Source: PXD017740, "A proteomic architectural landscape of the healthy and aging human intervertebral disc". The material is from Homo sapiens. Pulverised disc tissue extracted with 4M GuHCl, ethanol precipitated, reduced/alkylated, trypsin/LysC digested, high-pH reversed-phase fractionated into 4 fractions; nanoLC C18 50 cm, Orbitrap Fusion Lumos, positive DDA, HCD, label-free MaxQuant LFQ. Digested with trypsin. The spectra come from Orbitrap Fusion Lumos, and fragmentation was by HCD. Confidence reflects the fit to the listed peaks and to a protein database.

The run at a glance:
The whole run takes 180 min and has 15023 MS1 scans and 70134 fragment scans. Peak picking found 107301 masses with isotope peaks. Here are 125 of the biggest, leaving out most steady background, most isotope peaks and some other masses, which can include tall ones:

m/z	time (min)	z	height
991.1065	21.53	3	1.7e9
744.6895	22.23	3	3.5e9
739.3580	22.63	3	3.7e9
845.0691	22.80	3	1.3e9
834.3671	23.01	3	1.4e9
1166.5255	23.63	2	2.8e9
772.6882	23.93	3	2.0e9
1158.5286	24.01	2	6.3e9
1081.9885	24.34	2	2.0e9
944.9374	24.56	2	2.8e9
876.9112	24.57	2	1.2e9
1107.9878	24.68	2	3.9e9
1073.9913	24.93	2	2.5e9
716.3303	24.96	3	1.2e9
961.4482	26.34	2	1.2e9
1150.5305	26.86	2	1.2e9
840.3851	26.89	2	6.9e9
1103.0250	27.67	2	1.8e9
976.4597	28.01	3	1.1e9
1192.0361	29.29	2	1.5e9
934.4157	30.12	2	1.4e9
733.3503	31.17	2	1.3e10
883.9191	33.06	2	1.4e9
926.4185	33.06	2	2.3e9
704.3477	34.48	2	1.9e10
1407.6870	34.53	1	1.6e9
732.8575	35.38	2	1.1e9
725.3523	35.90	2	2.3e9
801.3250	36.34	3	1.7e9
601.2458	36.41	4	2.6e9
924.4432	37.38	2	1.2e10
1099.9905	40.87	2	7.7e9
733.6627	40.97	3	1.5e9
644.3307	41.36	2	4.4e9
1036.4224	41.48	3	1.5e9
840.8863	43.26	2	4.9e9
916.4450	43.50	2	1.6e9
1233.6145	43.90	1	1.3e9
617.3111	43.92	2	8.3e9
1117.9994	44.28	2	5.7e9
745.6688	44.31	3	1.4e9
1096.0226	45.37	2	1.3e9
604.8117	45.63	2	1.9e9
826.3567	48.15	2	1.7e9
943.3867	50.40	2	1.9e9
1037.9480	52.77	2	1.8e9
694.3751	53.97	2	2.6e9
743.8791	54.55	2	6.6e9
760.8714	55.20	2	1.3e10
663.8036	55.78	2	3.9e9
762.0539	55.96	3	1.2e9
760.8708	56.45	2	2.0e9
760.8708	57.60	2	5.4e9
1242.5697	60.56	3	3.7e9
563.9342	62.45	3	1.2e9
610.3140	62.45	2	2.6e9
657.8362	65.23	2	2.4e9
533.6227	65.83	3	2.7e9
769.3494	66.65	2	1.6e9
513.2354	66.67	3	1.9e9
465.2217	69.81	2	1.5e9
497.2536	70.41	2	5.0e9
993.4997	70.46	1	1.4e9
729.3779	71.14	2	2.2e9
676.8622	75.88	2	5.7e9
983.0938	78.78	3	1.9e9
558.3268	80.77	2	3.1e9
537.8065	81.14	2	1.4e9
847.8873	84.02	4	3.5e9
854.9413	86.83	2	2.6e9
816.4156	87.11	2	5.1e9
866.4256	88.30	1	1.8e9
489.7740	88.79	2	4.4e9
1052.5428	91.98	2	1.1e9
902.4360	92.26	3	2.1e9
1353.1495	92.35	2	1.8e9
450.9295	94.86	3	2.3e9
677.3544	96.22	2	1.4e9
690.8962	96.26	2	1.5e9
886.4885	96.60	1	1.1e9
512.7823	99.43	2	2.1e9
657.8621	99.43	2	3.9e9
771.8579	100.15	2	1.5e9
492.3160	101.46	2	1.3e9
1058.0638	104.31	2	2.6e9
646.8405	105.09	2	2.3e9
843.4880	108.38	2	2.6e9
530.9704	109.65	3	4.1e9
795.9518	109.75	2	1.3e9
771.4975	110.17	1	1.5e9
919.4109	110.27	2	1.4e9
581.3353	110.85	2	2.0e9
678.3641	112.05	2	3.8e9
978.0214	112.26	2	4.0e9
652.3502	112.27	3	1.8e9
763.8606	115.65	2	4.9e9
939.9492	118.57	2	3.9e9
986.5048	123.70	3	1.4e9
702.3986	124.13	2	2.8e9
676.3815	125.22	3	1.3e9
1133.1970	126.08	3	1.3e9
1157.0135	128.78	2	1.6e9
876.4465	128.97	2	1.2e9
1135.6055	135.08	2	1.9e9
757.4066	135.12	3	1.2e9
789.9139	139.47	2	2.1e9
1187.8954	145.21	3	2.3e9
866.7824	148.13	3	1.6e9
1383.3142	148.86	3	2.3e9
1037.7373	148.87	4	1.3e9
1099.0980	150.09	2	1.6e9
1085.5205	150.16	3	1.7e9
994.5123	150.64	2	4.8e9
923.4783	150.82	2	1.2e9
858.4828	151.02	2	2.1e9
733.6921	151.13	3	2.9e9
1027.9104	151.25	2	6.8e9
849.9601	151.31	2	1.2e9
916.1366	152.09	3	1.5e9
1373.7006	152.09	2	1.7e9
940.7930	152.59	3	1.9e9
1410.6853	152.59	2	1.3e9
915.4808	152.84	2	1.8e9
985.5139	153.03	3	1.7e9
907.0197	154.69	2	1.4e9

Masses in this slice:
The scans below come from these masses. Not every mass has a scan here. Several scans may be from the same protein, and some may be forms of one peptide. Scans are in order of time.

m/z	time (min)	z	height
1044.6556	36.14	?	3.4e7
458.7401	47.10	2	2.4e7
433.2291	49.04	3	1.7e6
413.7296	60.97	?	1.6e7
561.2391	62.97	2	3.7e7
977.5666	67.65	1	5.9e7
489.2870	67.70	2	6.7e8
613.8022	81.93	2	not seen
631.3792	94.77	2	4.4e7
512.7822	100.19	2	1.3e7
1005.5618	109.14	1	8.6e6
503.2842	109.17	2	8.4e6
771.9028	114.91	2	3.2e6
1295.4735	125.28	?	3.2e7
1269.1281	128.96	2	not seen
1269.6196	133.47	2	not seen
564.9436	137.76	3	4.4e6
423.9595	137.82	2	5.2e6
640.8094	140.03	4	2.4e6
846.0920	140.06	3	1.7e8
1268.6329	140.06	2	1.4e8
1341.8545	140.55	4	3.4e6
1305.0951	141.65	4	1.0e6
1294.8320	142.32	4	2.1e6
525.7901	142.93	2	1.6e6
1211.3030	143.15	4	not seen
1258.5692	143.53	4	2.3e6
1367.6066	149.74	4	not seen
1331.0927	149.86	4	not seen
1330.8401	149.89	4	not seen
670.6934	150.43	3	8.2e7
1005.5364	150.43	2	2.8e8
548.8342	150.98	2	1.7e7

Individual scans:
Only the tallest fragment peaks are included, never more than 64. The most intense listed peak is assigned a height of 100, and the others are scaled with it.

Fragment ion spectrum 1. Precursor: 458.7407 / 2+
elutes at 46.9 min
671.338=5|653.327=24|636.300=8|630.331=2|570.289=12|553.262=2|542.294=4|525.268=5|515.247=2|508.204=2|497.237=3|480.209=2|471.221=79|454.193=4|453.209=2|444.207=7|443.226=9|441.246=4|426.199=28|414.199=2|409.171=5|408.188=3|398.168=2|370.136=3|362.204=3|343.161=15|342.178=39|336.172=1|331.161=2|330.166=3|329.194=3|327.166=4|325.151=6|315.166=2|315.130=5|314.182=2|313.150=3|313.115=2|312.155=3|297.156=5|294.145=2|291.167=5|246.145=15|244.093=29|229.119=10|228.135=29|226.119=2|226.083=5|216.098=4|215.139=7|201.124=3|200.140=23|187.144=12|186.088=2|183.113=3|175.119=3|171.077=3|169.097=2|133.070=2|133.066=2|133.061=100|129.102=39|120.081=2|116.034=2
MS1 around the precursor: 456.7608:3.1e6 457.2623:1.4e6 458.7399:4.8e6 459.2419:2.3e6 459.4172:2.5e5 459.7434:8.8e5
Interpreted peaks: y1+ +N = 133.061, y2+ +L = 246.145, b2+ +(+57.02)-VA = 228.135, b3+ +N = 342.178, b4+ +E = 471.221, b5+ +V = 570.289, b6+ +T = 671.338, y1-NH3+ = 116.034, y2-NH3+ = 229.119, y3-NH3+ = 330.166, b3-NH3+ = 325.151, b4-H2O+ = 453.209, b4-NH3+ = 454.193, b5-NH3+ = 553.262, b6-H2O+ = 653.327, a1+ = 129.102, a2+ = 200.140, a3+ = 314.182, a4+ = 443.226, a5+ = 542.294, int. VT-H2O = 183.113, int. AN = 186.088, int. TL-CO = 187.144, int. VT = 201.124, int. TL = 215.139, int. NE-CO = 216.098, int. NE-H2O = 226.083, int. NE = 244.093, int. ANE = 315.130, int. NEV = 343.161, int. ANEV = 414.199, int. NEVT = 444.207
Best candidate: (+57.02)-VANEVTLN
Conf.: 0.70
Other contenders: none of these (prob. 0.30)
Protein: Lumican (LUM, P51884), if the peptide is right

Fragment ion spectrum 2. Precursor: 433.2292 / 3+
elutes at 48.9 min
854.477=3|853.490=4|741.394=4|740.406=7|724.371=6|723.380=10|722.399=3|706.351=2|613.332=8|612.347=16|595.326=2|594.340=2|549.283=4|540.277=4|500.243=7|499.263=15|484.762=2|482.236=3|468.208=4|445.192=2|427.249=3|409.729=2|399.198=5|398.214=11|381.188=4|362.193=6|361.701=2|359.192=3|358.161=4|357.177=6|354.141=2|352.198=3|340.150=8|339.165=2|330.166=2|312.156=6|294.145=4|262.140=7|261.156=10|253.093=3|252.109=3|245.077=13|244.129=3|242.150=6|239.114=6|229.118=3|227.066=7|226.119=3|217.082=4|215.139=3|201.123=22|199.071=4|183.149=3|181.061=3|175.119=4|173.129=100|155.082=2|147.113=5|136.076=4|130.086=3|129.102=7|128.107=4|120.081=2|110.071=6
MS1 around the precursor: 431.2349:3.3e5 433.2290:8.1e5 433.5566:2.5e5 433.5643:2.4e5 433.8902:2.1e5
Interpreted peaks: y1+ +K = 147.113, y2+ +N = 261.156, y3+ +H = 398.214, y4+ +T = 499.263, y5+ +L = 612.347, y6+ +Q = 740.406, y7+ +L = 853.490, y7++ = 427.249, y8++ +D = 484.762, y9++ +E = 549.283, b2+ +SL = 201.123, b3+ +E = 330.166, b4+ +D = 445.192, y1-H2O+ = 129.102, y1-NH3+ = 130.086, y2-NH3+ = 244.129, y3-NH3+ = 381.188, y4-NH3+ = 482.236, y5-H2O+ = 594.340, y5-NH3+ = 595.326, y6-H2O+ = 722.399, y6-NH3+ = 723.380, y6-H2O++ = 361.701, y6-NH3++ = 362.193, b3-H2O+ = 312.156, a2+ = 173.129, int. LT = 215.139, int. ED-CO = 217.082, int. ED-H2O = 227.066, int. DL = 229.118, int. TH = 239.114, int. LQ = 242.150, int. ED = 245.077, int. HN = 252.109, int. LED-H2O = 340.150, int. LTH = 352.198, int. DLQ = 357.177, int. LED = 358.161, Imm-H = 110.071
Best candidate: SLEDLQLTHNK
Conf.: 0.99
Protein: Lumican (LUM, P51884)

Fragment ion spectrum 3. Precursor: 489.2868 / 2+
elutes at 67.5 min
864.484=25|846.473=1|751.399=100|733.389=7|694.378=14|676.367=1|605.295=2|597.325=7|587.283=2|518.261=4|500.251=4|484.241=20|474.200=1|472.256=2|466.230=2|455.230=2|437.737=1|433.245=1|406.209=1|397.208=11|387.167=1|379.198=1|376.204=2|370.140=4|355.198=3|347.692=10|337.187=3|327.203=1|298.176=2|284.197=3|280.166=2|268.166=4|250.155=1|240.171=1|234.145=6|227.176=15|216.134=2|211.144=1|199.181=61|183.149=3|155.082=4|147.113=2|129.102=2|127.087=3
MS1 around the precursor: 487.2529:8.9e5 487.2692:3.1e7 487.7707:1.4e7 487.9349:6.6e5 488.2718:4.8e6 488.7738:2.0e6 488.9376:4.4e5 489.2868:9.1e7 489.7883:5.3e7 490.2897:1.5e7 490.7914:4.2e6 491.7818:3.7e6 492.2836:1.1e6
Interpreted peaks: y1+ +K = 147.113, y2+ +S = 234.145, y3+ +Y = 397.208, y4+ +S = 484.241, y5+ +L = 597.325, y6+ +P = 694.378, y6++ = 347.692, y7+ +G = 751.399, y7++ = 376.204, y8+ +L = 864.484, b2+ +IL = 227.176, b3+ +G = 284.197, y1-H2O+ = 129.102, y2-H2O+ = 216.134, y3-H2O+ = 379.198, y4-H2O+ = 466.230, y6-H2O+ = 676.367, y7-H2O+ = 733.389, y8-H2O+ = 846.473, a2+ = 199.181, int. GP-CO = 127.087, int. GP = 155.082, int. PL-CO = 183.149, int. PL = 211.144, int. LGP = 268.166, int. PLS-H2O = 280.166, int. PLS = 298.176, int. GPLS = 355.198
Best candidate: ILGPLSYSK
Conf.: 0.99
Protein: Lumican (LUM, P51884)

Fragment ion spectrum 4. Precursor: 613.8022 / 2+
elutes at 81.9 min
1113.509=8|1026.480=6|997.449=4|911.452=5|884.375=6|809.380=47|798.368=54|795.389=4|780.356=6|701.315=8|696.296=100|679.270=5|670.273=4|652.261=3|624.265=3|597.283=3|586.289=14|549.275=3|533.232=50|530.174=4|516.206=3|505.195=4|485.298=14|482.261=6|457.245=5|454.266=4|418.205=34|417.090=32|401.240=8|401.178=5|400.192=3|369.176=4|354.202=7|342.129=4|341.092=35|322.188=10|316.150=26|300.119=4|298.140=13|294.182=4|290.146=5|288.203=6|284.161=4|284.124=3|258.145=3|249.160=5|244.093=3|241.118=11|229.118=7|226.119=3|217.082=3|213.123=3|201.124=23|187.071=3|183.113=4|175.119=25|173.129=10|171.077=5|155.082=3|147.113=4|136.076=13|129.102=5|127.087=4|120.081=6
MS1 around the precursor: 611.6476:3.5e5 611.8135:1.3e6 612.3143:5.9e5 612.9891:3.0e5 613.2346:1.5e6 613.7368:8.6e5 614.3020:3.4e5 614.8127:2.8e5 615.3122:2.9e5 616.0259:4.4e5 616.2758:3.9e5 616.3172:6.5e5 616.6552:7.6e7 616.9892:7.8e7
Interpreted peaks: y1+ +K = 147.113, y2+ +F = 294.182, y3+ +Y = 457.245, y4+ +E = 586.289, y5+ +D = 701.315, y6+ +P = 798.368, y7+ +I = 911.452, y8+ +N(+0.98) = 1026.480, y9+ +S = 1113.509, b2+ +IS = 201.124, b3+ +N(+0.98) = 316.150, y1-H2O+ = 129.102, y6-H2O+ = 780.356, b2-H2O+ = 183.113, b3-H2O+ = 298.140, a2+ = 173.129, int. PDE = 342.129, int. PDEY = 505.195, int. PDEYF = 652.261, Imm-F = 120.081, Imm-Y = 136.076
Best candidate: ISN(+0.98)IPDEYFK
Conf.: 0.99
Protein: Lumican (LUM, P51884)

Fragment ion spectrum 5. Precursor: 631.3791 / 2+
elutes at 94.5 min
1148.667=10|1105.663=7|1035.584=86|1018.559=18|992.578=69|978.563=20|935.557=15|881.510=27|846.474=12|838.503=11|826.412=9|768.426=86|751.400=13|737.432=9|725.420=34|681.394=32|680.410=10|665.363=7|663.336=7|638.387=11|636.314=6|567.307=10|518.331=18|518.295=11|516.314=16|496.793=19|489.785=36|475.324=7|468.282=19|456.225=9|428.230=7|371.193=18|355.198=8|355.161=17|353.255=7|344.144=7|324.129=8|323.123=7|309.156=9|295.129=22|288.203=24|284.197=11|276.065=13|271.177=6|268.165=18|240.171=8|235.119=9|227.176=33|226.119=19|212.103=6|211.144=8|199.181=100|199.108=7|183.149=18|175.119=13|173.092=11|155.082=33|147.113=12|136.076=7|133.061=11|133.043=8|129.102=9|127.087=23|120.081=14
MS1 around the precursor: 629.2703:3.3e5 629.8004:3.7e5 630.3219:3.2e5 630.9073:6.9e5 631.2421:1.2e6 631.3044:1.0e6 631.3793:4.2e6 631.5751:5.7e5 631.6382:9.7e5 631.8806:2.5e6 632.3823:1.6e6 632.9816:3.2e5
Against scan 3, this peptide measures about 284.18 Da heavier. Shared peaks include scan 3's b2+, b3+ and y1+. Moved by the same mass: scan 3's y2+ to 518.331 (y4+ here), y3+ to 681.394 (y5+ here), y4+ to 768.426 (y6+ here), y5+ to 881.510 (y7+ here), y6+ to 978.563 (y8+ here).
Interpreted peaks: y1+ +K = 147.113, y4+ +SK(+43.01)I = 518.331, y5+ +Y = 681.394, y6+ +S = 768.426, y7+ +L = 881.510, y8+ +P = 978.563, y8++ = 489.785, y9+ +G = 1035.584, y9++ = 518.295, y10+ +L = 1148.667, b2+ +IL = 227.176, b3+ +G = 284.197, y1-H2O+ = 129.102, y6-NH3+ = 751.400, y9-NH3+ = 1018.559, a2+ = 199.181, int. GP-CO = 127.087, int. GP = 155.082, int. PL-CO = 183.149, int. PL = 211.144, int. LGP = 268.165, int. GPLS = 355.198, Imm-Y = 136.076
Best candidate: ILGPLSYSK(+43.01)IK
Conf.: 0.85
Other contenders: none of these (prob. 0.15)
Protein: Lumican (LUM, P51884)

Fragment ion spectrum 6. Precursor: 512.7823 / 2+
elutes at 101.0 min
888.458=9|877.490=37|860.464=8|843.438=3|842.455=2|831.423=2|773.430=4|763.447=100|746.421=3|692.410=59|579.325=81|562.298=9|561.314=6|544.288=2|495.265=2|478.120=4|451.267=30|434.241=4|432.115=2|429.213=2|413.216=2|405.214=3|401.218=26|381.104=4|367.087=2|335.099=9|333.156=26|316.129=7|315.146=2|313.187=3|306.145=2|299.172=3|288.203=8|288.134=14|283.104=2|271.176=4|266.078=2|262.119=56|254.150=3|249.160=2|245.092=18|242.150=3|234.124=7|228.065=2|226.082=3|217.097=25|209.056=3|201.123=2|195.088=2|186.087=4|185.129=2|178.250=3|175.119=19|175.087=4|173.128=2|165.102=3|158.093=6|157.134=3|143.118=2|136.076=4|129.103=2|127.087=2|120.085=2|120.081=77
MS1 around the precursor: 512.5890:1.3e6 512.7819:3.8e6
Interpreted peaks: y1+ +R = 175.119, y2+ +L = 288.203, y3+ +Y = 451.267, y4+ +Q = 579.325, y5+ +L = 692.410, y6+ +A = 763.447, y7+ +N = 877.490, b2+ +FN = 262.119, b3+ +A = 333.156, y1-NH3+ = 158.093, y2-NH3+ = 271.176, y3-NH3+ = 434.241, y4-H2O+ = 561.314, y4-NH3+ = 562.298, y6-NH3+ = 746.421, y7-NH3+ = 860.464, b2-NH3+ = 245.092, b3-H2O+ = 315.146, b3-NH3+ = 316.129, b4-NH3+ = 429.213, a2+ = 234.124, int. AL-CO = 157.134, int. AL = 185.129, int. NA = 186.087, int. LQ = 242.150, int. NAL = 299.172, int. ALQ = 313.187, int. LQY = 405.214, Imm-F = 120.081, Imm-Y = 136.076
Best candidate: FNALQYLR
Conf.: 0.99
Protein: Lumican (LUM, P51884)

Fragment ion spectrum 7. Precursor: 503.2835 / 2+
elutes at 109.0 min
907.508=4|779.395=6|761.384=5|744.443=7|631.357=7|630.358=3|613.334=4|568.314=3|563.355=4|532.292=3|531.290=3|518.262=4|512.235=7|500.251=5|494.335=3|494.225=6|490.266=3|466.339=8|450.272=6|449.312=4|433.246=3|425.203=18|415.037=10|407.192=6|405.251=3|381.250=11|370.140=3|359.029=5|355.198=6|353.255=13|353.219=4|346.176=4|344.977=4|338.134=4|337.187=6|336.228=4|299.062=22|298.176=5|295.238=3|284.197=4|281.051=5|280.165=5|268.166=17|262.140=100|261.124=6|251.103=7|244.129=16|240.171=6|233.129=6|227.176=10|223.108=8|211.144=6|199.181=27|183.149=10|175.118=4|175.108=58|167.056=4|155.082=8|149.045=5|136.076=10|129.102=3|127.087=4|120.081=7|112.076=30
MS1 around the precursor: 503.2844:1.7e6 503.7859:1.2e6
Relative to scan 3, this peptide measures about 27.99 Da heavier. The peaks in common include that scan's b2+ and b3+. Moved by the same mass: that scan's y1+ to 175.108, y2+ to 262.140, y3+ to 425.203, y4+ to 512.235, y7+ to 779.395.
Interpreted peaks: y1+ +K(+27.99) = 175.108, y2+ +S = 262.140, y3+ +Y = 425.203, y4+ +S = 512.235, y7+ +GPL = 779.395, b2+ +IL = 227.176, b3+ +G = 284.197, b4+ +P = 381.250, b5+ +L = 494.335, y2-H2O+ = 244.129, y3-H2O+ = 407.192, y4-H2O+ = 494.225, y7-H2O+ = 761.384, b6-H2O+ = 563.355, a2+ = 199.181, a4+ = 353.255, a5+ = 466.339, int. GP-CO = 127.087, int. GP = 155.082, int. PL-CO = 183.149, int. PL = 211.144, int. SY-CO = 223.108, int. SY = 251.103, int. LGP = 268.166, int. PLS-H2O = 280.165, int. PLS = 298.176, int. SYS = 338.134, int. GPLS = 355.198, Imm-Y = 136.076
Best candidate: ILGPLSYSK(+27.99)
Conf.: 0.90
Protein: Lumican (LUM, P51884)

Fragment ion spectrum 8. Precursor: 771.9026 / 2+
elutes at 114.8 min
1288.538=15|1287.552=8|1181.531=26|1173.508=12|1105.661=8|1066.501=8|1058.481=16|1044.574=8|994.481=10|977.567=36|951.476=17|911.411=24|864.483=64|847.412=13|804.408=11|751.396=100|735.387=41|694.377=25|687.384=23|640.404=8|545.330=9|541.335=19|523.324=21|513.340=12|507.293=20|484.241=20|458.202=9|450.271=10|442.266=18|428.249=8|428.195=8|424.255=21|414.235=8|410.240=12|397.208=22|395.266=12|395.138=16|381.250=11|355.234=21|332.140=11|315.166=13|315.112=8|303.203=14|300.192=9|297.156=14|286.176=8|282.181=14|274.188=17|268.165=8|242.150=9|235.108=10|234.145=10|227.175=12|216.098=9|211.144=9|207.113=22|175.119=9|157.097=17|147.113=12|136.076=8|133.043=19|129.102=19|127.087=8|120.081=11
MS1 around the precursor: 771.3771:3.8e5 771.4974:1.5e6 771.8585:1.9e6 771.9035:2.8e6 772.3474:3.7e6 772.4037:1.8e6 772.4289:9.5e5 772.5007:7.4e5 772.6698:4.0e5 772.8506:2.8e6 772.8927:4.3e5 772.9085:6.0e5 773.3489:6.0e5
Against scan 3, the neutral mass is about 565.23 Da heavier. The peaks in common include scan 3's y1+, y2+, y3+, y4+, y6+, y7+ and y8+.
Interpreted peaks: y1+ +K = 147.113, y2+ +S = 234.145, y3+ +Y = 397.208, y4+ +S = 484.241, y6+ +PL = 694.377, y7+ +G = 751.396, y8+ +L = 864.483, y9+ +I = 977.567, b2+ +SF = 235.108, b3+ +C(+57.02) = 395.138, y1-H2O+ = 129.102, a2+ = 207.113, int. LGP = 268.165, int. ILGP = 381.250, Imm-F = 120.081, Imm-C(cam) = 133.043, Imm-Y = 136.076
Best candidate: SFC(+57.02)K(+43.01)ILGPLSYSK
Conf.: 0.90
Protein: Lumican (LUM, P51884)

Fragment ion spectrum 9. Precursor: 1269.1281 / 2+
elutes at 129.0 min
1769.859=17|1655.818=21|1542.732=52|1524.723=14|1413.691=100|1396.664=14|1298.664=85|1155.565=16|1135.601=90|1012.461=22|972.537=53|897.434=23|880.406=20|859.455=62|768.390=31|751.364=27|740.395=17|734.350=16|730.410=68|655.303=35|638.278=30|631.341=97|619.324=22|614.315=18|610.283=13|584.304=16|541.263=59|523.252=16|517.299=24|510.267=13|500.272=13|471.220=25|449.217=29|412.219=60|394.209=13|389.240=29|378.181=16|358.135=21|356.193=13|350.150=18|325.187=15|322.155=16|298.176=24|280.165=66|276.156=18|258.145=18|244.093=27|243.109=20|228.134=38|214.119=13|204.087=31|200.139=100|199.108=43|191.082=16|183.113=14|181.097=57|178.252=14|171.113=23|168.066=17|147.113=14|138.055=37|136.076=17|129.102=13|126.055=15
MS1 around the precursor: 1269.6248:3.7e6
Interpreted peaks: y1+ +K = 147.113, y2+ +E = 276.156, y3+ +L = 389.240, y4+ +Q = 517.299, y5+ +N = 631.341, y6+ +V = 730.410, y7+ +E = 859.455, y8+ +L = 972.537, y9+ +Y = 1135.601, y10+ +Y = 1298.664, y11+ +N(+0.98) = 1413.691, y12+ +E = 1542.732, y13+ +L = 1655.818, y14+ +N = 1769.859, y19++ = 1155.565, b2+ +NI = 228.134, b3+ +P = 325.187, b7+ = 768.390, y1-H2O+ = 129.102, y2-H2O+ = 258.145, y4-NH3+ = 500.272, y5-NH3+ = 614.315, y11-NH3+ = 1396.664, y12-H2O+ = 1524.723, b7-NH3+ = 751.364, a2+ = 200.139, a7+ = 740.395, int. PT-CO = 171.113, int. PT-H2O = 181.097, int. PT = 199.108, int. VN = 214.119, int. NQ = 243.109, int. NE = 244.093, int. PTV-H2O = 280.165, int. PTV = 298.176, int. NQL = 356.193, int. NEN = 358.135, int. PTVN = 412.219, int. NENL = 471.220, int. PTVNE = 541.263, int. PTVNEN = 655.303, Imm-Y = 136.076
Best candidate: NIPTVNENLEN(+0.98)YYLEVNQLEK
Conf.: 0.99
Protein: Lumican (LUM, P51884)

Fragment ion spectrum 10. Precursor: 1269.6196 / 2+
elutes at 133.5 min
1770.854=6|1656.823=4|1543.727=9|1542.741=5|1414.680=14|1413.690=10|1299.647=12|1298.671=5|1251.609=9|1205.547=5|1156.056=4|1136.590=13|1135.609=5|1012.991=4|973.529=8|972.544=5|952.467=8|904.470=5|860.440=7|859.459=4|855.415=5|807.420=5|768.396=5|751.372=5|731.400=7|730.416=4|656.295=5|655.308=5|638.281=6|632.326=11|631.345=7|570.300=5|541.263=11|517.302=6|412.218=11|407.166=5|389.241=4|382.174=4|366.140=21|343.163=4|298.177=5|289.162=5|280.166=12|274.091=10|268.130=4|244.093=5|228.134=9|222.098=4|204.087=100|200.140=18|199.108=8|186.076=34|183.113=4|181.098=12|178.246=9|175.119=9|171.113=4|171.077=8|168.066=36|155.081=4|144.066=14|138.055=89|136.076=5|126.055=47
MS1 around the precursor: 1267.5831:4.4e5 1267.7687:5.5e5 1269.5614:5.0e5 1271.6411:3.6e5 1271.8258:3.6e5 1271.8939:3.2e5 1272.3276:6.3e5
Relative to scan 9, the neutral mass is about 0.98 Da heavier. The peaks in common include that scan's b2+, b7+, y3+ and y4+. Shifted by that mass: scan 9's y5+ to 632.326, y6+ to 731.400, y7+ to 860.440, y8+ to 973.529, y9+ to 1136.590.
Interpreted peaks: y3+ +LEK = 389.241, y4+ +Q = 517.302, y5+ +N(+0.98) = 632.326, y6+ +V = 731.400, y7+ +E = 860.440, y8+ +L = 973.529, y9+ +Y = 1136.590, y10+ +Y = 1299.647, y11+ +N(+0.98) = 1414.680, y12+ +E = 1543.727, y13+ +L = 1656.823, y14+ +N = 1770.854, y19++ = 1156.056, b2+ +NI = 228.134, b7+ = 768.396, b7-NH3+ = 751.372, a2+ = 200.140, int. PTV-H2O = 280.166, int. PTV = 298.177, int. VNE = 343.163, int. PTVN = 412.218, int. PTVNE = 541.263, int. PTVNEN = 655.308, Imm-Y = 136.076
Best candidate: NIPTVNENLEN(+0.98)YYLEVN(+0.98)QLEK
Conf.: 0.95
Protein: Lumican (LUM, P51884)

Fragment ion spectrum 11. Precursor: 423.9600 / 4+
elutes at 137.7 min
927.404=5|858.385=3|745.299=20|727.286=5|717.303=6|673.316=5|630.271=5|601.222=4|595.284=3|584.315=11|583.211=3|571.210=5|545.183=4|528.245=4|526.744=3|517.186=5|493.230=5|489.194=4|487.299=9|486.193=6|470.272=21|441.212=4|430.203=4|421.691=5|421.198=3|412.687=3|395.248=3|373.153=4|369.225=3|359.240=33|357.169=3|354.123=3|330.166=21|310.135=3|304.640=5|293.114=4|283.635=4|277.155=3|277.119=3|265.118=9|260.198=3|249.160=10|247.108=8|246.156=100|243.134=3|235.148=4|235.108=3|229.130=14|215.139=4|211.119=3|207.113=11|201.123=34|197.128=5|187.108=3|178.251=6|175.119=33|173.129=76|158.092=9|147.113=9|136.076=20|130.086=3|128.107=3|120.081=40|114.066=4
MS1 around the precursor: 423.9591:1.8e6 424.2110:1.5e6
Interpreted peaks: y1+ +R = 175.119, y2+ +A = 246.156, y3+ +I = 359.240, y4+ +Q = 487.299, b2+ +SL = 201.123, b3+ +E(+23.96) = 354.123, b4+ +Y = 517.186, b5+ +L = 630.271, b6+ +D = 745.299, b7+ +L = 858.385, y1-NH3+ = 158.092, y2-NH3+ = 229.130, y4-NH3+ = 470.272, y5-NH3+ = 584.315, b6-H2O+ = 727.286, b8-H2O+ = 927.404, a2+ = 173.129, a4+ = 489.194, a6+ = 717.303, int. SF-CO = 207.113, int. SF = 235.108, int. YL-CO = 249.160, int. YL = 277.155, int. E(+23.96)YLD = 545.183, Imm-F = 120.081, Imm-Y = 136.076
Best candidate: SLEYLDLSFNQIAR with an aluminium ion in place of three protons (+23.958 Da); the site is not settled
Conf.: 0.90
Protein: Lumican (LUM, P51884)

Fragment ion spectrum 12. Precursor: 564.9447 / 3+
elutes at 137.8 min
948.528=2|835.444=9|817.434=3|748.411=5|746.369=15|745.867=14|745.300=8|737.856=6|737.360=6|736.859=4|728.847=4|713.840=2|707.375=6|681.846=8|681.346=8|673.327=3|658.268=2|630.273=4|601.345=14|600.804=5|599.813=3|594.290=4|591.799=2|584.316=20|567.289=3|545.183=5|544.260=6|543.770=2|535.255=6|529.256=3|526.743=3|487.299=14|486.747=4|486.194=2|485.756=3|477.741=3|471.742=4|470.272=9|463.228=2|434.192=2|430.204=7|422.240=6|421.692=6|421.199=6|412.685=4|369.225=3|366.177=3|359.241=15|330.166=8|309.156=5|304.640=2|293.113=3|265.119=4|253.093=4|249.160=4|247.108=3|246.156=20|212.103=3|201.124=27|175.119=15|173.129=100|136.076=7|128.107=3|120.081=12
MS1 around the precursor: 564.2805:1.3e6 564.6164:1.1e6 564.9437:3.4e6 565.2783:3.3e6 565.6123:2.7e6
Same neutral mass as scan 11, in a different charge state and at about the same time. A modification may sit on another residue here, which would move the fragments between the two sites. Shared peaks include scan 11's b2+, b6+, y1+, y2+, y3+ and y4+.
Interpreted peaks: y1+ +R = 175.119, y2+ +A = 246.156, y3+ +I = 359.241, y4+ +Q = 487.299, y5+ +N = 601.345, y6+ +F = 748.411, y7+ +S = 835.444, y8+ +L = 948.528, y9++ +D(+23.96) = 544.260, y10++ +L = 600.804, b2+ +SL = 201.124, b3+ +E = 330.166, b6+ +YLD(+23.96) = 745.300, y4-NH3+ = 470.272, y5-NH3+ = 584.316, y7-H2O+ = 817.434, y9-H2O++ = 535.255, y10-H2O++ = 591.799, y11-H2O++ = 673.327, y12-H2O++ = 737.856, a2+ = 173.129, int. EY-CO = 265.119, int. EY = 293.113, int. EYLD(+23.96) = 545.183, Imm-F = 120.081, Imm-Y = 136.076
Best candidate: SLEYLDLSFNQIAR, carrying an aluminium ion in place of three protons (+23.958 Da) at an undetermined site
Conf.: 0.90
Protein: Lumican (LUM, P51884)

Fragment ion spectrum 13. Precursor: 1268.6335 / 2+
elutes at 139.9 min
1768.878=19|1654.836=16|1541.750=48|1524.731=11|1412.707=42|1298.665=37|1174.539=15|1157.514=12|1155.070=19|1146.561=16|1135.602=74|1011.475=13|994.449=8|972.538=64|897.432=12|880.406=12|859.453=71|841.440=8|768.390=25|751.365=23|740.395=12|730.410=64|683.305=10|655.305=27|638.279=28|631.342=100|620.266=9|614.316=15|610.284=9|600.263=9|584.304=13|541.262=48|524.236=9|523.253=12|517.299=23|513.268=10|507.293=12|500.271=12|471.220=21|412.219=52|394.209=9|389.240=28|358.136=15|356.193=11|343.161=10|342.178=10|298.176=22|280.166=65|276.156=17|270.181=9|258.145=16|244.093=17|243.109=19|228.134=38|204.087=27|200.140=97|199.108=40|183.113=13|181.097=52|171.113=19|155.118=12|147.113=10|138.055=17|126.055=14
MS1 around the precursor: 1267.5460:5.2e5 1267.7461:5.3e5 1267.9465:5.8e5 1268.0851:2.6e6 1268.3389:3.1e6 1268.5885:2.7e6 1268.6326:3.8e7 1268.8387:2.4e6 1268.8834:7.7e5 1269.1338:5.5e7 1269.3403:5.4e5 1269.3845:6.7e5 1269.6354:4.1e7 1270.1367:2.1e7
Relative to scan 9, the neutral mass is about 0.99 Da lighter. The peaks in common include that scan's y3+, y4+, y5+, y6+, y7+, y8+, y9+ and y10+. Shifted by that mass, divided by the ion's charge: scan 9's y11+ to 1412.707, y12+ to 1541.750, y13+ to 1654.836, y14+ to 1768.878, y19++ to 1155.070.
Interpreted peaks: y1+ +K = 147.113, y2+ +E = 276.156, y3+ +L = 389.240, y4+ +Q = 517.299, y5+ +N = 631.342, y6+ +V = 730.410, y7+ +E = 859.453, y8+ +L = 972.538, y9+ +Y = 1135.602, y10+ +Y = 1298.665, y11+ +N = 1412.707, y12+ +E = 1541.750, y13+ +L = 1654.836, y14+ +N = 1768.878, y19++ = 1155.070, b2+ +NI = 228.134, b7+ = 768.390, y2-H2O+ = 258.145, y4-NH3+ = 500.271, y5-NH3+ = 614.316, y7-H2O+ = 841.440, y12-NH3+ = 1524.731, y19-NH3++ = 1146.561, b5-H2O+ = 507.293, b7-NH3+ = 751.365, a2+ = 200.140, a7+ = 740.395, int. PT-CO = 171.113, int. PT-H2O = 181.097, int. PT = 199.108, int. NQ = 243.109, int. NE = 244.093, int. PTV-H2O = 280.166, int. PTV = 298.176, int. VNQ = 342.178, int. VNE = 343.161, int. NQL = 356.193, int. NEN = 358.136, int. PTVN = 412.219, int. NENL = 471.220, int. PTVNE = 541.262, int. PTVNEN = 655.305
Best candidate: NIPTVNENLENYYLEVNQLEK
Conf.: 0.99
Protein: Lumican (LUM, P51884)

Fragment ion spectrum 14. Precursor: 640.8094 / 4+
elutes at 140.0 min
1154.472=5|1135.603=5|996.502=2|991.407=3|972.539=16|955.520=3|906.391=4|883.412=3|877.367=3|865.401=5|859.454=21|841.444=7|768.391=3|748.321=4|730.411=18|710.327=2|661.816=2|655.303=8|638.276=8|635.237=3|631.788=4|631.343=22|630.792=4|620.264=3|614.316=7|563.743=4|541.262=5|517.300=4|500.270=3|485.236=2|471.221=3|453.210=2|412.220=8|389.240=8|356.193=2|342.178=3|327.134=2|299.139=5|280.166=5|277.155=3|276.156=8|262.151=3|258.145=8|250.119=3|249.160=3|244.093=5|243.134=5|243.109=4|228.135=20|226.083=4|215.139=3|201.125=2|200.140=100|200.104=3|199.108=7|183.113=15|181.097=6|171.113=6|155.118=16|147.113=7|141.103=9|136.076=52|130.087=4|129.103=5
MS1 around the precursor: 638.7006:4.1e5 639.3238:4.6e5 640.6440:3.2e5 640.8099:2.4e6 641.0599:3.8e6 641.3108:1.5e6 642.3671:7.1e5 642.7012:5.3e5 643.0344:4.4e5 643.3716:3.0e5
Against scan 13, the neutral mass is about 23.96 Da heavier. Recurring here: that scan's y2+, y3+, y4+, y5+, y6+, y7+, y8+ and y9+.
Interpreted peaks: y1+ +K = 147.113, y2+ +E = 276.156, y3+ +L = 389.240, y4+ +Q = 517.300, y5+ +N = 631.343, y6+ +V = 730.411, y7+ +E = 859.454, y8+ +L = 972.539, y9+ +Y = 1135.603, b2+ +NI = 228.135, b8+ = 906.391, y1-H2O+ = 129.103, y1-NH3+ = 130.087, y2-H2O+ = 258.145, y4-NH3+ = 500.270, y5-NH3+ = 614.316, y7-H2O+ = 841.444, y8-NH3+ = 955.520, a2+ = 200.140, int. PT-CO = 171.113, int. PT-H2O = 181.097, int. TV-H2O = 183.113, int. PT = 199.108, int. TV = 201.125, int. LE-CO = 215.139, int. EN-H2O = 226.083, int. NQ = 243.109, int. LE = 243.134, int. EN = 244.093, int. YL-CO = 249.160, int. YL = 277.155, int. YY-CO = 299.139, int. YY = 327.134, int. VNQ = 342.178, int. NQL = 356.193, int. PTVN = 412.220, int. NLEN = 471.221, int. NQLE = 485.236, Imm-Y = 136.076
Best candidate: NIPTVNENLENYYLEVNQLEK and an aluminium ion in place of three protons (+23.958 Da), position not fixed by the fragments
Conf.: 0.90
Protein: Lumican (LUM, P51884)

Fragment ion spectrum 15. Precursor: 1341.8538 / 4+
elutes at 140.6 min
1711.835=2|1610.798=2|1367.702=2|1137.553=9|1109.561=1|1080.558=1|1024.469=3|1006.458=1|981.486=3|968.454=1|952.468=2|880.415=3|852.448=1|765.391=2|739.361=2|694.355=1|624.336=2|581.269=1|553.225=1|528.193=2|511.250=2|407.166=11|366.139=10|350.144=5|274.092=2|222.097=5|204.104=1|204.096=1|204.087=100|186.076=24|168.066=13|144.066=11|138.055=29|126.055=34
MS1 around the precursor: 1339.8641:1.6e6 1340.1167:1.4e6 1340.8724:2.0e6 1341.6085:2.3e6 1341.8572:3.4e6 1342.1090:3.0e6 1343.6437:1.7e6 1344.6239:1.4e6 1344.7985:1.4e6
Interpreted peaks: no assignments
Best candidate: not identified

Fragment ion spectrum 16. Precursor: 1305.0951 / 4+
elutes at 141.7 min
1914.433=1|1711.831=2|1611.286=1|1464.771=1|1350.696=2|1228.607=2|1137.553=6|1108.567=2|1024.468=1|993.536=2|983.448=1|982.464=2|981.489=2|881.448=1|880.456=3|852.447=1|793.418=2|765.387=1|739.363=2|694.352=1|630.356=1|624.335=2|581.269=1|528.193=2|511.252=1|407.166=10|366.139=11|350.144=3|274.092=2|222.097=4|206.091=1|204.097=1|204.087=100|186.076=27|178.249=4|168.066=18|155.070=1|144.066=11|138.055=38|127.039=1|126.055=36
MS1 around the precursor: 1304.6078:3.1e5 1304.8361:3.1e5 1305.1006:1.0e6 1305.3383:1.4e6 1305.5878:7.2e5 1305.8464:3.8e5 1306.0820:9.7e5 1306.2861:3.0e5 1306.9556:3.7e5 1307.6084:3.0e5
Interpreted peaks: no assignments
Best candidate: no peptide assigned

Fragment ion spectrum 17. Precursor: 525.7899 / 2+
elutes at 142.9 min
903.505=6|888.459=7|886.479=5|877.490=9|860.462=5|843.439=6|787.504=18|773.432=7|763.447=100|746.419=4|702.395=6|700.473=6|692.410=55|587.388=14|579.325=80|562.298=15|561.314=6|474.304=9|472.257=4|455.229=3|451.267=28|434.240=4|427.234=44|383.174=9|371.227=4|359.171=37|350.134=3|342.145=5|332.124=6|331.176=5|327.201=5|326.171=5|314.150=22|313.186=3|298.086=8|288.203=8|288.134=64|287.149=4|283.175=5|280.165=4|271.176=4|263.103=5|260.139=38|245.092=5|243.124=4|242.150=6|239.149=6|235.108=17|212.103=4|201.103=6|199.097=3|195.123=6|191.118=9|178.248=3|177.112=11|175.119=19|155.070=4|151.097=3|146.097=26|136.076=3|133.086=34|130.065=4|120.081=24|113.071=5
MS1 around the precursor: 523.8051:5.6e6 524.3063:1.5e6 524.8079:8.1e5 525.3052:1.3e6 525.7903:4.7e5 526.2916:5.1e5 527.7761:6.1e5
Relative to scan 6, the neutral mass is about 26.02 Da heavier. Recurring here: that scan's y1+, y2+, y3+, y4+, y5+, y6+ and y7+. Moved by the same mass: that scan's b2+ to 288.134, b3+ to 359.171.
Interpreted peaks: y1+ +R = 175.119, y2+ +L = 288.203, y3+ +Y = 451.267, y4+ +Q = 579.325, y5+ +L = 692.410, y6+ +A = 763.447, y7+ +N = 877.490, b2+ +(+26.02)-FN = 288.134, b3+ +A = 359.171, b4+ +L = 472.257, y2-NH3+ = 271.176, y3-NH3+ = 434.240, y4-H2O+ = 561.314, y4-NH3+ = 562.298, y6-NH3+ = 746.419, y7-NH3+ = 860.462, b3-NH3+ = 342.145, b4-NH3+ = 455.229, a1+ = 146.097, a2+ = 260.139, a3+ = 331.176, int. LQ = 242.150, int. ALQ = 313.186, Imm-F = 120.081, Imm-Y = 136.076
Best candidate: (+26.02)-FNALQYLR
Conf.: 0.80
Other contenders: none of these (prob. 0.20)
Protein: Lumican (LUM, P51884), if the peptide is right

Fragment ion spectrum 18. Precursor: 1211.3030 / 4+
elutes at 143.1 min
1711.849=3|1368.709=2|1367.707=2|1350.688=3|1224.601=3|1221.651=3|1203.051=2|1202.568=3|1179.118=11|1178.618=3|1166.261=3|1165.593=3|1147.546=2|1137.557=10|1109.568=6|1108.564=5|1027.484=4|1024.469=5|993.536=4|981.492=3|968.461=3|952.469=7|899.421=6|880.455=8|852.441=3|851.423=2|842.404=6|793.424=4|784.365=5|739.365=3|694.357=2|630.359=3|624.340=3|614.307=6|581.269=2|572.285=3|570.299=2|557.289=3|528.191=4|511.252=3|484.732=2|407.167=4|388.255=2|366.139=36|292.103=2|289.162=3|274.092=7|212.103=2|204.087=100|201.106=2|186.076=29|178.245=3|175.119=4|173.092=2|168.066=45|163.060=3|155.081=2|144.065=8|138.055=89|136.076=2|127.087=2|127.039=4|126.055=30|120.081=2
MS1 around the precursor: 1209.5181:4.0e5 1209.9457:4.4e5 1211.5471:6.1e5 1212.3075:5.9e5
Interpreted peaks: no assignments
Best candidate: not identified

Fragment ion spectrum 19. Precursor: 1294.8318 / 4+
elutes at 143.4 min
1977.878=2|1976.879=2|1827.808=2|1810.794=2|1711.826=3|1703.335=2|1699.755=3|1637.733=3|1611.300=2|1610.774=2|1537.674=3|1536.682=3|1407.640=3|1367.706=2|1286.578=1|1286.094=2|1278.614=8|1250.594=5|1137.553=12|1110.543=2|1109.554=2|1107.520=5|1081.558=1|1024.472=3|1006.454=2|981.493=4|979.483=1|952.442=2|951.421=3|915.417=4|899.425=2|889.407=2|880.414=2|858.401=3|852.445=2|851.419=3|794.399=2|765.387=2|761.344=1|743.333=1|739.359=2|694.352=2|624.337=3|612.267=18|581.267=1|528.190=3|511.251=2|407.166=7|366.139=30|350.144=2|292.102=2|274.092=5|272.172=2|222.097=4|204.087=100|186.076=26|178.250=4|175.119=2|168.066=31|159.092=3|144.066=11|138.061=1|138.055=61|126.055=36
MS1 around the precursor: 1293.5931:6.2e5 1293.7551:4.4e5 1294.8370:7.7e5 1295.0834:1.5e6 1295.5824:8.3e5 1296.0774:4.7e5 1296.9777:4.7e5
Interpreted peaks: no assignments
Best candidate: no peptide assigned

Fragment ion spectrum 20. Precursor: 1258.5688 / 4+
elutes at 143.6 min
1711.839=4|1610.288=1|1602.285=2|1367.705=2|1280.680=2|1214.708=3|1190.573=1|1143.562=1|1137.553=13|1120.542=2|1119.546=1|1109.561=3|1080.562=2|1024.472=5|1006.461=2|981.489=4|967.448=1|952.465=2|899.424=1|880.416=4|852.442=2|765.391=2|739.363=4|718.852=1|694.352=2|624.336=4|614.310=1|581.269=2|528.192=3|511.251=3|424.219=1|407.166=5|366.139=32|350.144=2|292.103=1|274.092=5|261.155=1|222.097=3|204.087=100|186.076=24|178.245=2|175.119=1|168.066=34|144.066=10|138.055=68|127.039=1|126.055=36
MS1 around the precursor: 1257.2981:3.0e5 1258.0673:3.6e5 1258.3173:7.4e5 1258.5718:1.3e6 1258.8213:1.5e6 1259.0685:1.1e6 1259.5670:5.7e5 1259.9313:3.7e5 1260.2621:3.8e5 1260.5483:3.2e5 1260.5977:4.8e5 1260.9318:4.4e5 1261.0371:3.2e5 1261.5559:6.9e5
Interpreted peaks: y2+ +NK = 261.155, y3+ +Y = 424.219, y4+ +S = 511.251, y5+ +L = 624.336, y6+ +D = 739.363, y7+ +L = 852.442, y8+ +E = 981.489, y9+ +V = 1080.562, y11+ +SL = 1280.680, y12+ +S = 1367.705, b5+ = 581.269, b6+ +L = 694.352, b7+ +A = 765.391, b8+ +D = 880.416, b9+ +S = 967.448, b10+ +G = 1024.472, b11+ +I = 1137.553, b10-H2O+ = 1006.461, b11-H2O+ = 1119.546, a11+ = 1109.561, oxonium HexNAc fragment = 138.055, oxonium HexNAc fragment = 144.066, oxonium HexNAc-2H2O = 168.066, oxonium HexNAc-H2O = 186.076, oxonium HexNAc = 204.087, oxonium HexHexNAc = 366.139, oxonium Hex2HexNAc = 528.192, Y0++ = 1610.288, Y1++ = 1711.839, b11-H2O+ M+1 = 1120.542
Best candidate: LSHNELADSGIPGNSFNVSSLVELDLSYNK carrying about 1810 Da of N-glycan of unsettled composition, taking the precursor as the M+2 isotope peak
Conf.: 0.90
Protein: Lumican (LUM, P51884)

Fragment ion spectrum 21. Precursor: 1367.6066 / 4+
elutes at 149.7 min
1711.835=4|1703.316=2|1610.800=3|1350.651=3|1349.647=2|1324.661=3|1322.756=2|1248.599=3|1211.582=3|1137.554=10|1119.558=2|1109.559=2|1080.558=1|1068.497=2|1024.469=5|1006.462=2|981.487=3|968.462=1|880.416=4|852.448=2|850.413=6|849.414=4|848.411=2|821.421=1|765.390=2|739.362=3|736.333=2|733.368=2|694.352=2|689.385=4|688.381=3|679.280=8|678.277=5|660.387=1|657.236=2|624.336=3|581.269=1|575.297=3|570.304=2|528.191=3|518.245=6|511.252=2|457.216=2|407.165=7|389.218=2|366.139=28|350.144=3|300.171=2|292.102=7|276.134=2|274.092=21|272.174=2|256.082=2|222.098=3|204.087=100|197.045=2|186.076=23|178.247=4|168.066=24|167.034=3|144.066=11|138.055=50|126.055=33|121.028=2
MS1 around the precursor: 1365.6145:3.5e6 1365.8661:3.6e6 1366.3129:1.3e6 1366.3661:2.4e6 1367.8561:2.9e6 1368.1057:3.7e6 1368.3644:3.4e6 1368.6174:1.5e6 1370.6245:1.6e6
Interpreted peaks: no assignments
Best candidate: no reliable match

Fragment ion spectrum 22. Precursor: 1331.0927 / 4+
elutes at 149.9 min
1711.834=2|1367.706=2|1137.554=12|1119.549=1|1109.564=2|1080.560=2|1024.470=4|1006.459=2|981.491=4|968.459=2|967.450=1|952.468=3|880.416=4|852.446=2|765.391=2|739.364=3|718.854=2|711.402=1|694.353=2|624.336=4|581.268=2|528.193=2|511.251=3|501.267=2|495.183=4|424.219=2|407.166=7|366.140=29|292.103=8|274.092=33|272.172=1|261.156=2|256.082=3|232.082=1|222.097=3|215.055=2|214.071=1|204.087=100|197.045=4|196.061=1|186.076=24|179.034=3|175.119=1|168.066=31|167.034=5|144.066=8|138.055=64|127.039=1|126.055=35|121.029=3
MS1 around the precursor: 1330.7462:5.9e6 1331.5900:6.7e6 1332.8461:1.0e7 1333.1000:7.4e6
Interpreted peaks: no assignments
Best candidate: no confident match

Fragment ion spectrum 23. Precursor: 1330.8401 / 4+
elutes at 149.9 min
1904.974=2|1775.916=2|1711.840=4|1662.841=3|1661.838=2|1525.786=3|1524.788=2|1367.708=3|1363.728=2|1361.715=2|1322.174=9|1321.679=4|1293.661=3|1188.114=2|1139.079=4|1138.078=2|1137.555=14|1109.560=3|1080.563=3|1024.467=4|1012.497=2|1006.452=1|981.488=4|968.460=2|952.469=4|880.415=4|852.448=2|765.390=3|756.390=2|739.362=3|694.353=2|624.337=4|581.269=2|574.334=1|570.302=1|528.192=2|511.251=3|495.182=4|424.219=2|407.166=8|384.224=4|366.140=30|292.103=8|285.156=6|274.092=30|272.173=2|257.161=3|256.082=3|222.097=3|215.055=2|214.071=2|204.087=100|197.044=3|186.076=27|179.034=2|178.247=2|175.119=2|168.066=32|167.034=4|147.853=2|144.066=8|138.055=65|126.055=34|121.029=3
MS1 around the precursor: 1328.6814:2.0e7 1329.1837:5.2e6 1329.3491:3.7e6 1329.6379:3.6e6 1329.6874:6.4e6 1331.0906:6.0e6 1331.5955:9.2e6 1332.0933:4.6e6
Interpreted peaks: no assignments
Best candidate: none found

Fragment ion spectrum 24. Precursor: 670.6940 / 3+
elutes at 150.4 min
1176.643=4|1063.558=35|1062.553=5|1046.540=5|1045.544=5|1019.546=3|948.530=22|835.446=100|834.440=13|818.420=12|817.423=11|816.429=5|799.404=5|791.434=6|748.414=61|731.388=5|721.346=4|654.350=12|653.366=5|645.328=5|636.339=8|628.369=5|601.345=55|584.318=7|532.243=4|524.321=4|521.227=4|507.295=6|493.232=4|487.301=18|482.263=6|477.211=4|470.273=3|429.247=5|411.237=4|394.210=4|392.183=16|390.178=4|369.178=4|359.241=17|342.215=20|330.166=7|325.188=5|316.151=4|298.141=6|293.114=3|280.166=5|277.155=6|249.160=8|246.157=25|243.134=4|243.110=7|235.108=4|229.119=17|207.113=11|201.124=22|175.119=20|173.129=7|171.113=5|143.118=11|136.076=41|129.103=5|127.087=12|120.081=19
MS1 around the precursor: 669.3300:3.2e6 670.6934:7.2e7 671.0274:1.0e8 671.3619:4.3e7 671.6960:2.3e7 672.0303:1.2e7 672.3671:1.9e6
Against scan 12, the neutral mass is about 317.25 Da heavier. Recurring here: that scan's y1+, y2+, y3+, y4+, y5+, y6+, y7+ and y8+. Shifted by that mass: scan 12's b6+ to 1062.553 (b9+ here).
Interpreted peaks: y1+ +R = 175.119, y2+ +A = 246.157, y3+ +I = 359.241, y4+ +Q = 487.301, y5+ +N = 601.345, y6+ +F = 748.414, y7+ +S = 835.446, y8+ +L = 948.530, y9+ +D = 1063.558, y10+ +L = 1176.643, b2+ +GL = 171.113, b3+ +K(+43.01) = 342.215, b4+ +S = 429.247, b7+ +LEY = 834.440, b9+ +LD = 1062.553, y4-NH3+ = 470.273, y5-NH3+ = 584.318, y6-NH3+ = 731.388, y7-NH3+ = 818.420, y9-H2O+ = 1045.544, y9-NH3+ = 1046.540, b3-NH3+ = 325.188, b4-H2O+ = 411.237, b5-H2O+ = 524.321, b6-H2O+ = 653.366, b6-NH3+ = 654.350, b7-H2O+ = 816.429, a2+ = 143.118, int. SL-CO = 173.129, int. SL = 201.124, int. SF-CO = 207.113, int. LD = 229.119, int. SF = 235.108, int. NQ = 243.110, int. LE = 243.134, int. YL-CO = 249.160, int. YL = 277.155, int. EY = 293.114, int. DLS-H2O = 298.141, int. DLS = 316.151, int. SLE = 330.166, int. FNQ = 390.178, int. YLD = 392.183, int. SFNQ = 477.211, int. SLEY = 493.232, int. EYLD = 521.227, Imm-F = 120.081, Imm-Y = 136.076
Best candidate: GLK(+43.01)SLEYLDLSFNQIAR
Conf.: 0.90
Protein: Lumican (LUM, P51884)

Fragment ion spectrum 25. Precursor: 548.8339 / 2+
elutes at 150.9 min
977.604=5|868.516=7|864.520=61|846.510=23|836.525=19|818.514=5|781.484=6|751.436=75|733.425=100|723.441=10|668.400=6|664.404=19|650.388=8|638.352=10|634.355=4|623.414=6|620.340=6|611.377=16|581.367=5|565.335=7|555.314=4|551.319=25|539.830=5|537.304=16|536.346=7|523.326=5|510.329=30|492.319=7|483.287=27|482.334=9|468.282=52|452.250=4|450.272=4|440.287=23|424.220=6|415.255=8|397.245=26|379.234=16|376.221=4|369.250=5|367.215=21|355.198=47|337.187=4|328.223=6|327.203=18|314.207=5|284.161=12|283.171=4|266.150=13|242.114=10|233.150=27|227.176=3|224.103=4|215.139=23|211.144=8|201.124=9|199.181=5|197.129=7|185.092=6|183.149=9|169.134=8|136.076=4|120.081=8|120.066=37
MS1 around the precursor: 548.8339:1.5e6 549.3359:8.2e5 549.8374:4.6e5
Interpreted peaks: y1+ +T = 120.066, y2+ +L = 233.150, b2+ +LP = 211.144, b4+ +SG = 355.198, b5+ +L = 468.282, b6+ +P = 565.335, b7+ +V = 664.404, b8+ +S = 751.436, b9+ +L = 864.520, b10+ +L = 977.604, y2-H2O+ = 215.139, y3-H2O+ = 328.223, y4-H2O+ = 415.255, y6-H2O+ = 611.377, y8-H2O+ = 781.484, y9-H2O+ = 868.516, b4-H2O+ = 337.187, b5-H2O+ = 450.272, b8-H2O+ = 733.425, b9-H2O+ = 846.510, a2+ = 183.149, a4+ = 327.203, a5+ = 440.287, a8+ = 723.441, a9+ = 836.525, p-H2O++ = 539.830, int. PV-CO = 169.134, int. PS = 185.092, int. PV = 197.129, int. LL-CO = 199.181, int. SL = 201.124, int. PSG-H2O = 224.103, int. LL = 227.176, int. PSG = 242.114, int. PVS-H2O = 266.150, int. PVS = 284.161, int. SLL = 314.207, int. LPVS = 397.245, int. PSGLP = 452.250, int. PVSLL = 510.329, int. PSGLPV = 551.319
Best candidate: LPSGLPVSLLT
Conf.: 0.95
Protein: Lumican (LUM, P51884)

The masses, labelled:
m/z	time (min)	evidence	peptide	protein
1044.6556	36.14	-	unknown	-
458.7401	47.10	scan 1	(+57.02)-VANEVTLN (uncertain)	LUM, if the peptide is right
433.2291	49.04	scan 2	SLEDLQLTHNK	LUM
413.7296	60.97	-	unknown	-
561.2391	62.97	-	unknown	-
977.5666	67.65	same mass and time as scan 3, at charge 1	ILGPLSYSK	LUM
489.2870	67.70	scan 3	ILGPLSYSK	LUM
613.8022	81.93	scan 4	ISN(+0.98)IPDEYFK	LUM
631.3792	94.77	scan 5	ILGPLSYSK(+43.01)IK	LUM
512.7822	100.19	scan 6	FNALQYLR	LUM
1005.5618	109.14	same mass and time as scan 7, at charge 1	ILGPLSYSK(+27.99)	LUM
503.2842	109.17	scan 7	ILGPLSYSK(+27.99)	LUM
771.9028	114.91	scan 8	SFC(+57.02)K(+43.01)ILGPLSYSK	LUM
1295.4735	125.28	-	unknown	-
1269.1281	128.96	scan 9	NIPTVNENLEN(+0.98)YYLEVNQLEK	LUM
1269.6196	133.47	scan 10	NIPTVNENLEN(+0.98)YYLEVN(+0.98)QLEK	LUM
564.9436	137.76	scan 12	SLEYLDLSFNQIAR with an aluminium ion in place of three protons (+23.958 Da) (unlocalised)	LUM
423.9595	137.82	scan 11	SLEYLDLSFNQIAR, carrying an aluminium ion in place of three protons (+23.958 Da) at an undetermined site	LUM
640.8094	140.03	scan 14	NIPTVNENLENYYLEVNQLEK, carrying an aluminium ion in place of three protons (+23.958 Da) at an undetermined site	LUM
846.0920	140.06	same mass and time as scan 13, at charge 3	NIPTVNENLENYYLEVNQLEK	LUM
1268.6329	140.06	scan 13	NIPTVNENLENYYLEVNQLEK	LUM
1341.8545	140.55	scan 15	unknown	-
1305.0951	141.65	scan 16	unknown	-
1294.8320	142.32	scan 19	unknown	-
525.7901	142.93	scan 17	(+26.02)-FNALQYLR (uncertain)	LUM, if the peptide is right
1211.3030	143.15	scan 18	unknown	-
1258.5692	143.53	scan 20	LSHNELADSGIPGNSFNVSSLVELDLSYNK, glycosylated (about 1810 Da of glycan, composition uncertain), taking the precursor as the M+2 isotope peak	LUM
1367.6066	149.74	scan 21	unknown	-
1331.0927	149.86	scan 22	unknown	-
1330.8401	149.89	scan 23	unknown	-
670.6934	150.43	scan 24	GLK(+43.01)SLEYLDLSFNQIAR	LUM
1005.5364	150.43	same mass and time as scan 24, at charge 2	GLK(+43.01)SLEYLDLSFNQIAR	LUM
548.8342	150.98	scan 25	LPSGLPVSLLT	LUM

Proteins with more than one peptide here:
- Scans 2, 3, 4, 5, 6, 7, 8, 9, 10, 11, 12, 13, 14, 20, 24 and 25: 11 peptides of Lumican (LUM, P51884). These scans cover residues 138-148, 182-209, 217-226, 228-265, 268-288 and 293-307 of its 338 residues. Scans 1 and 17 may belong here too.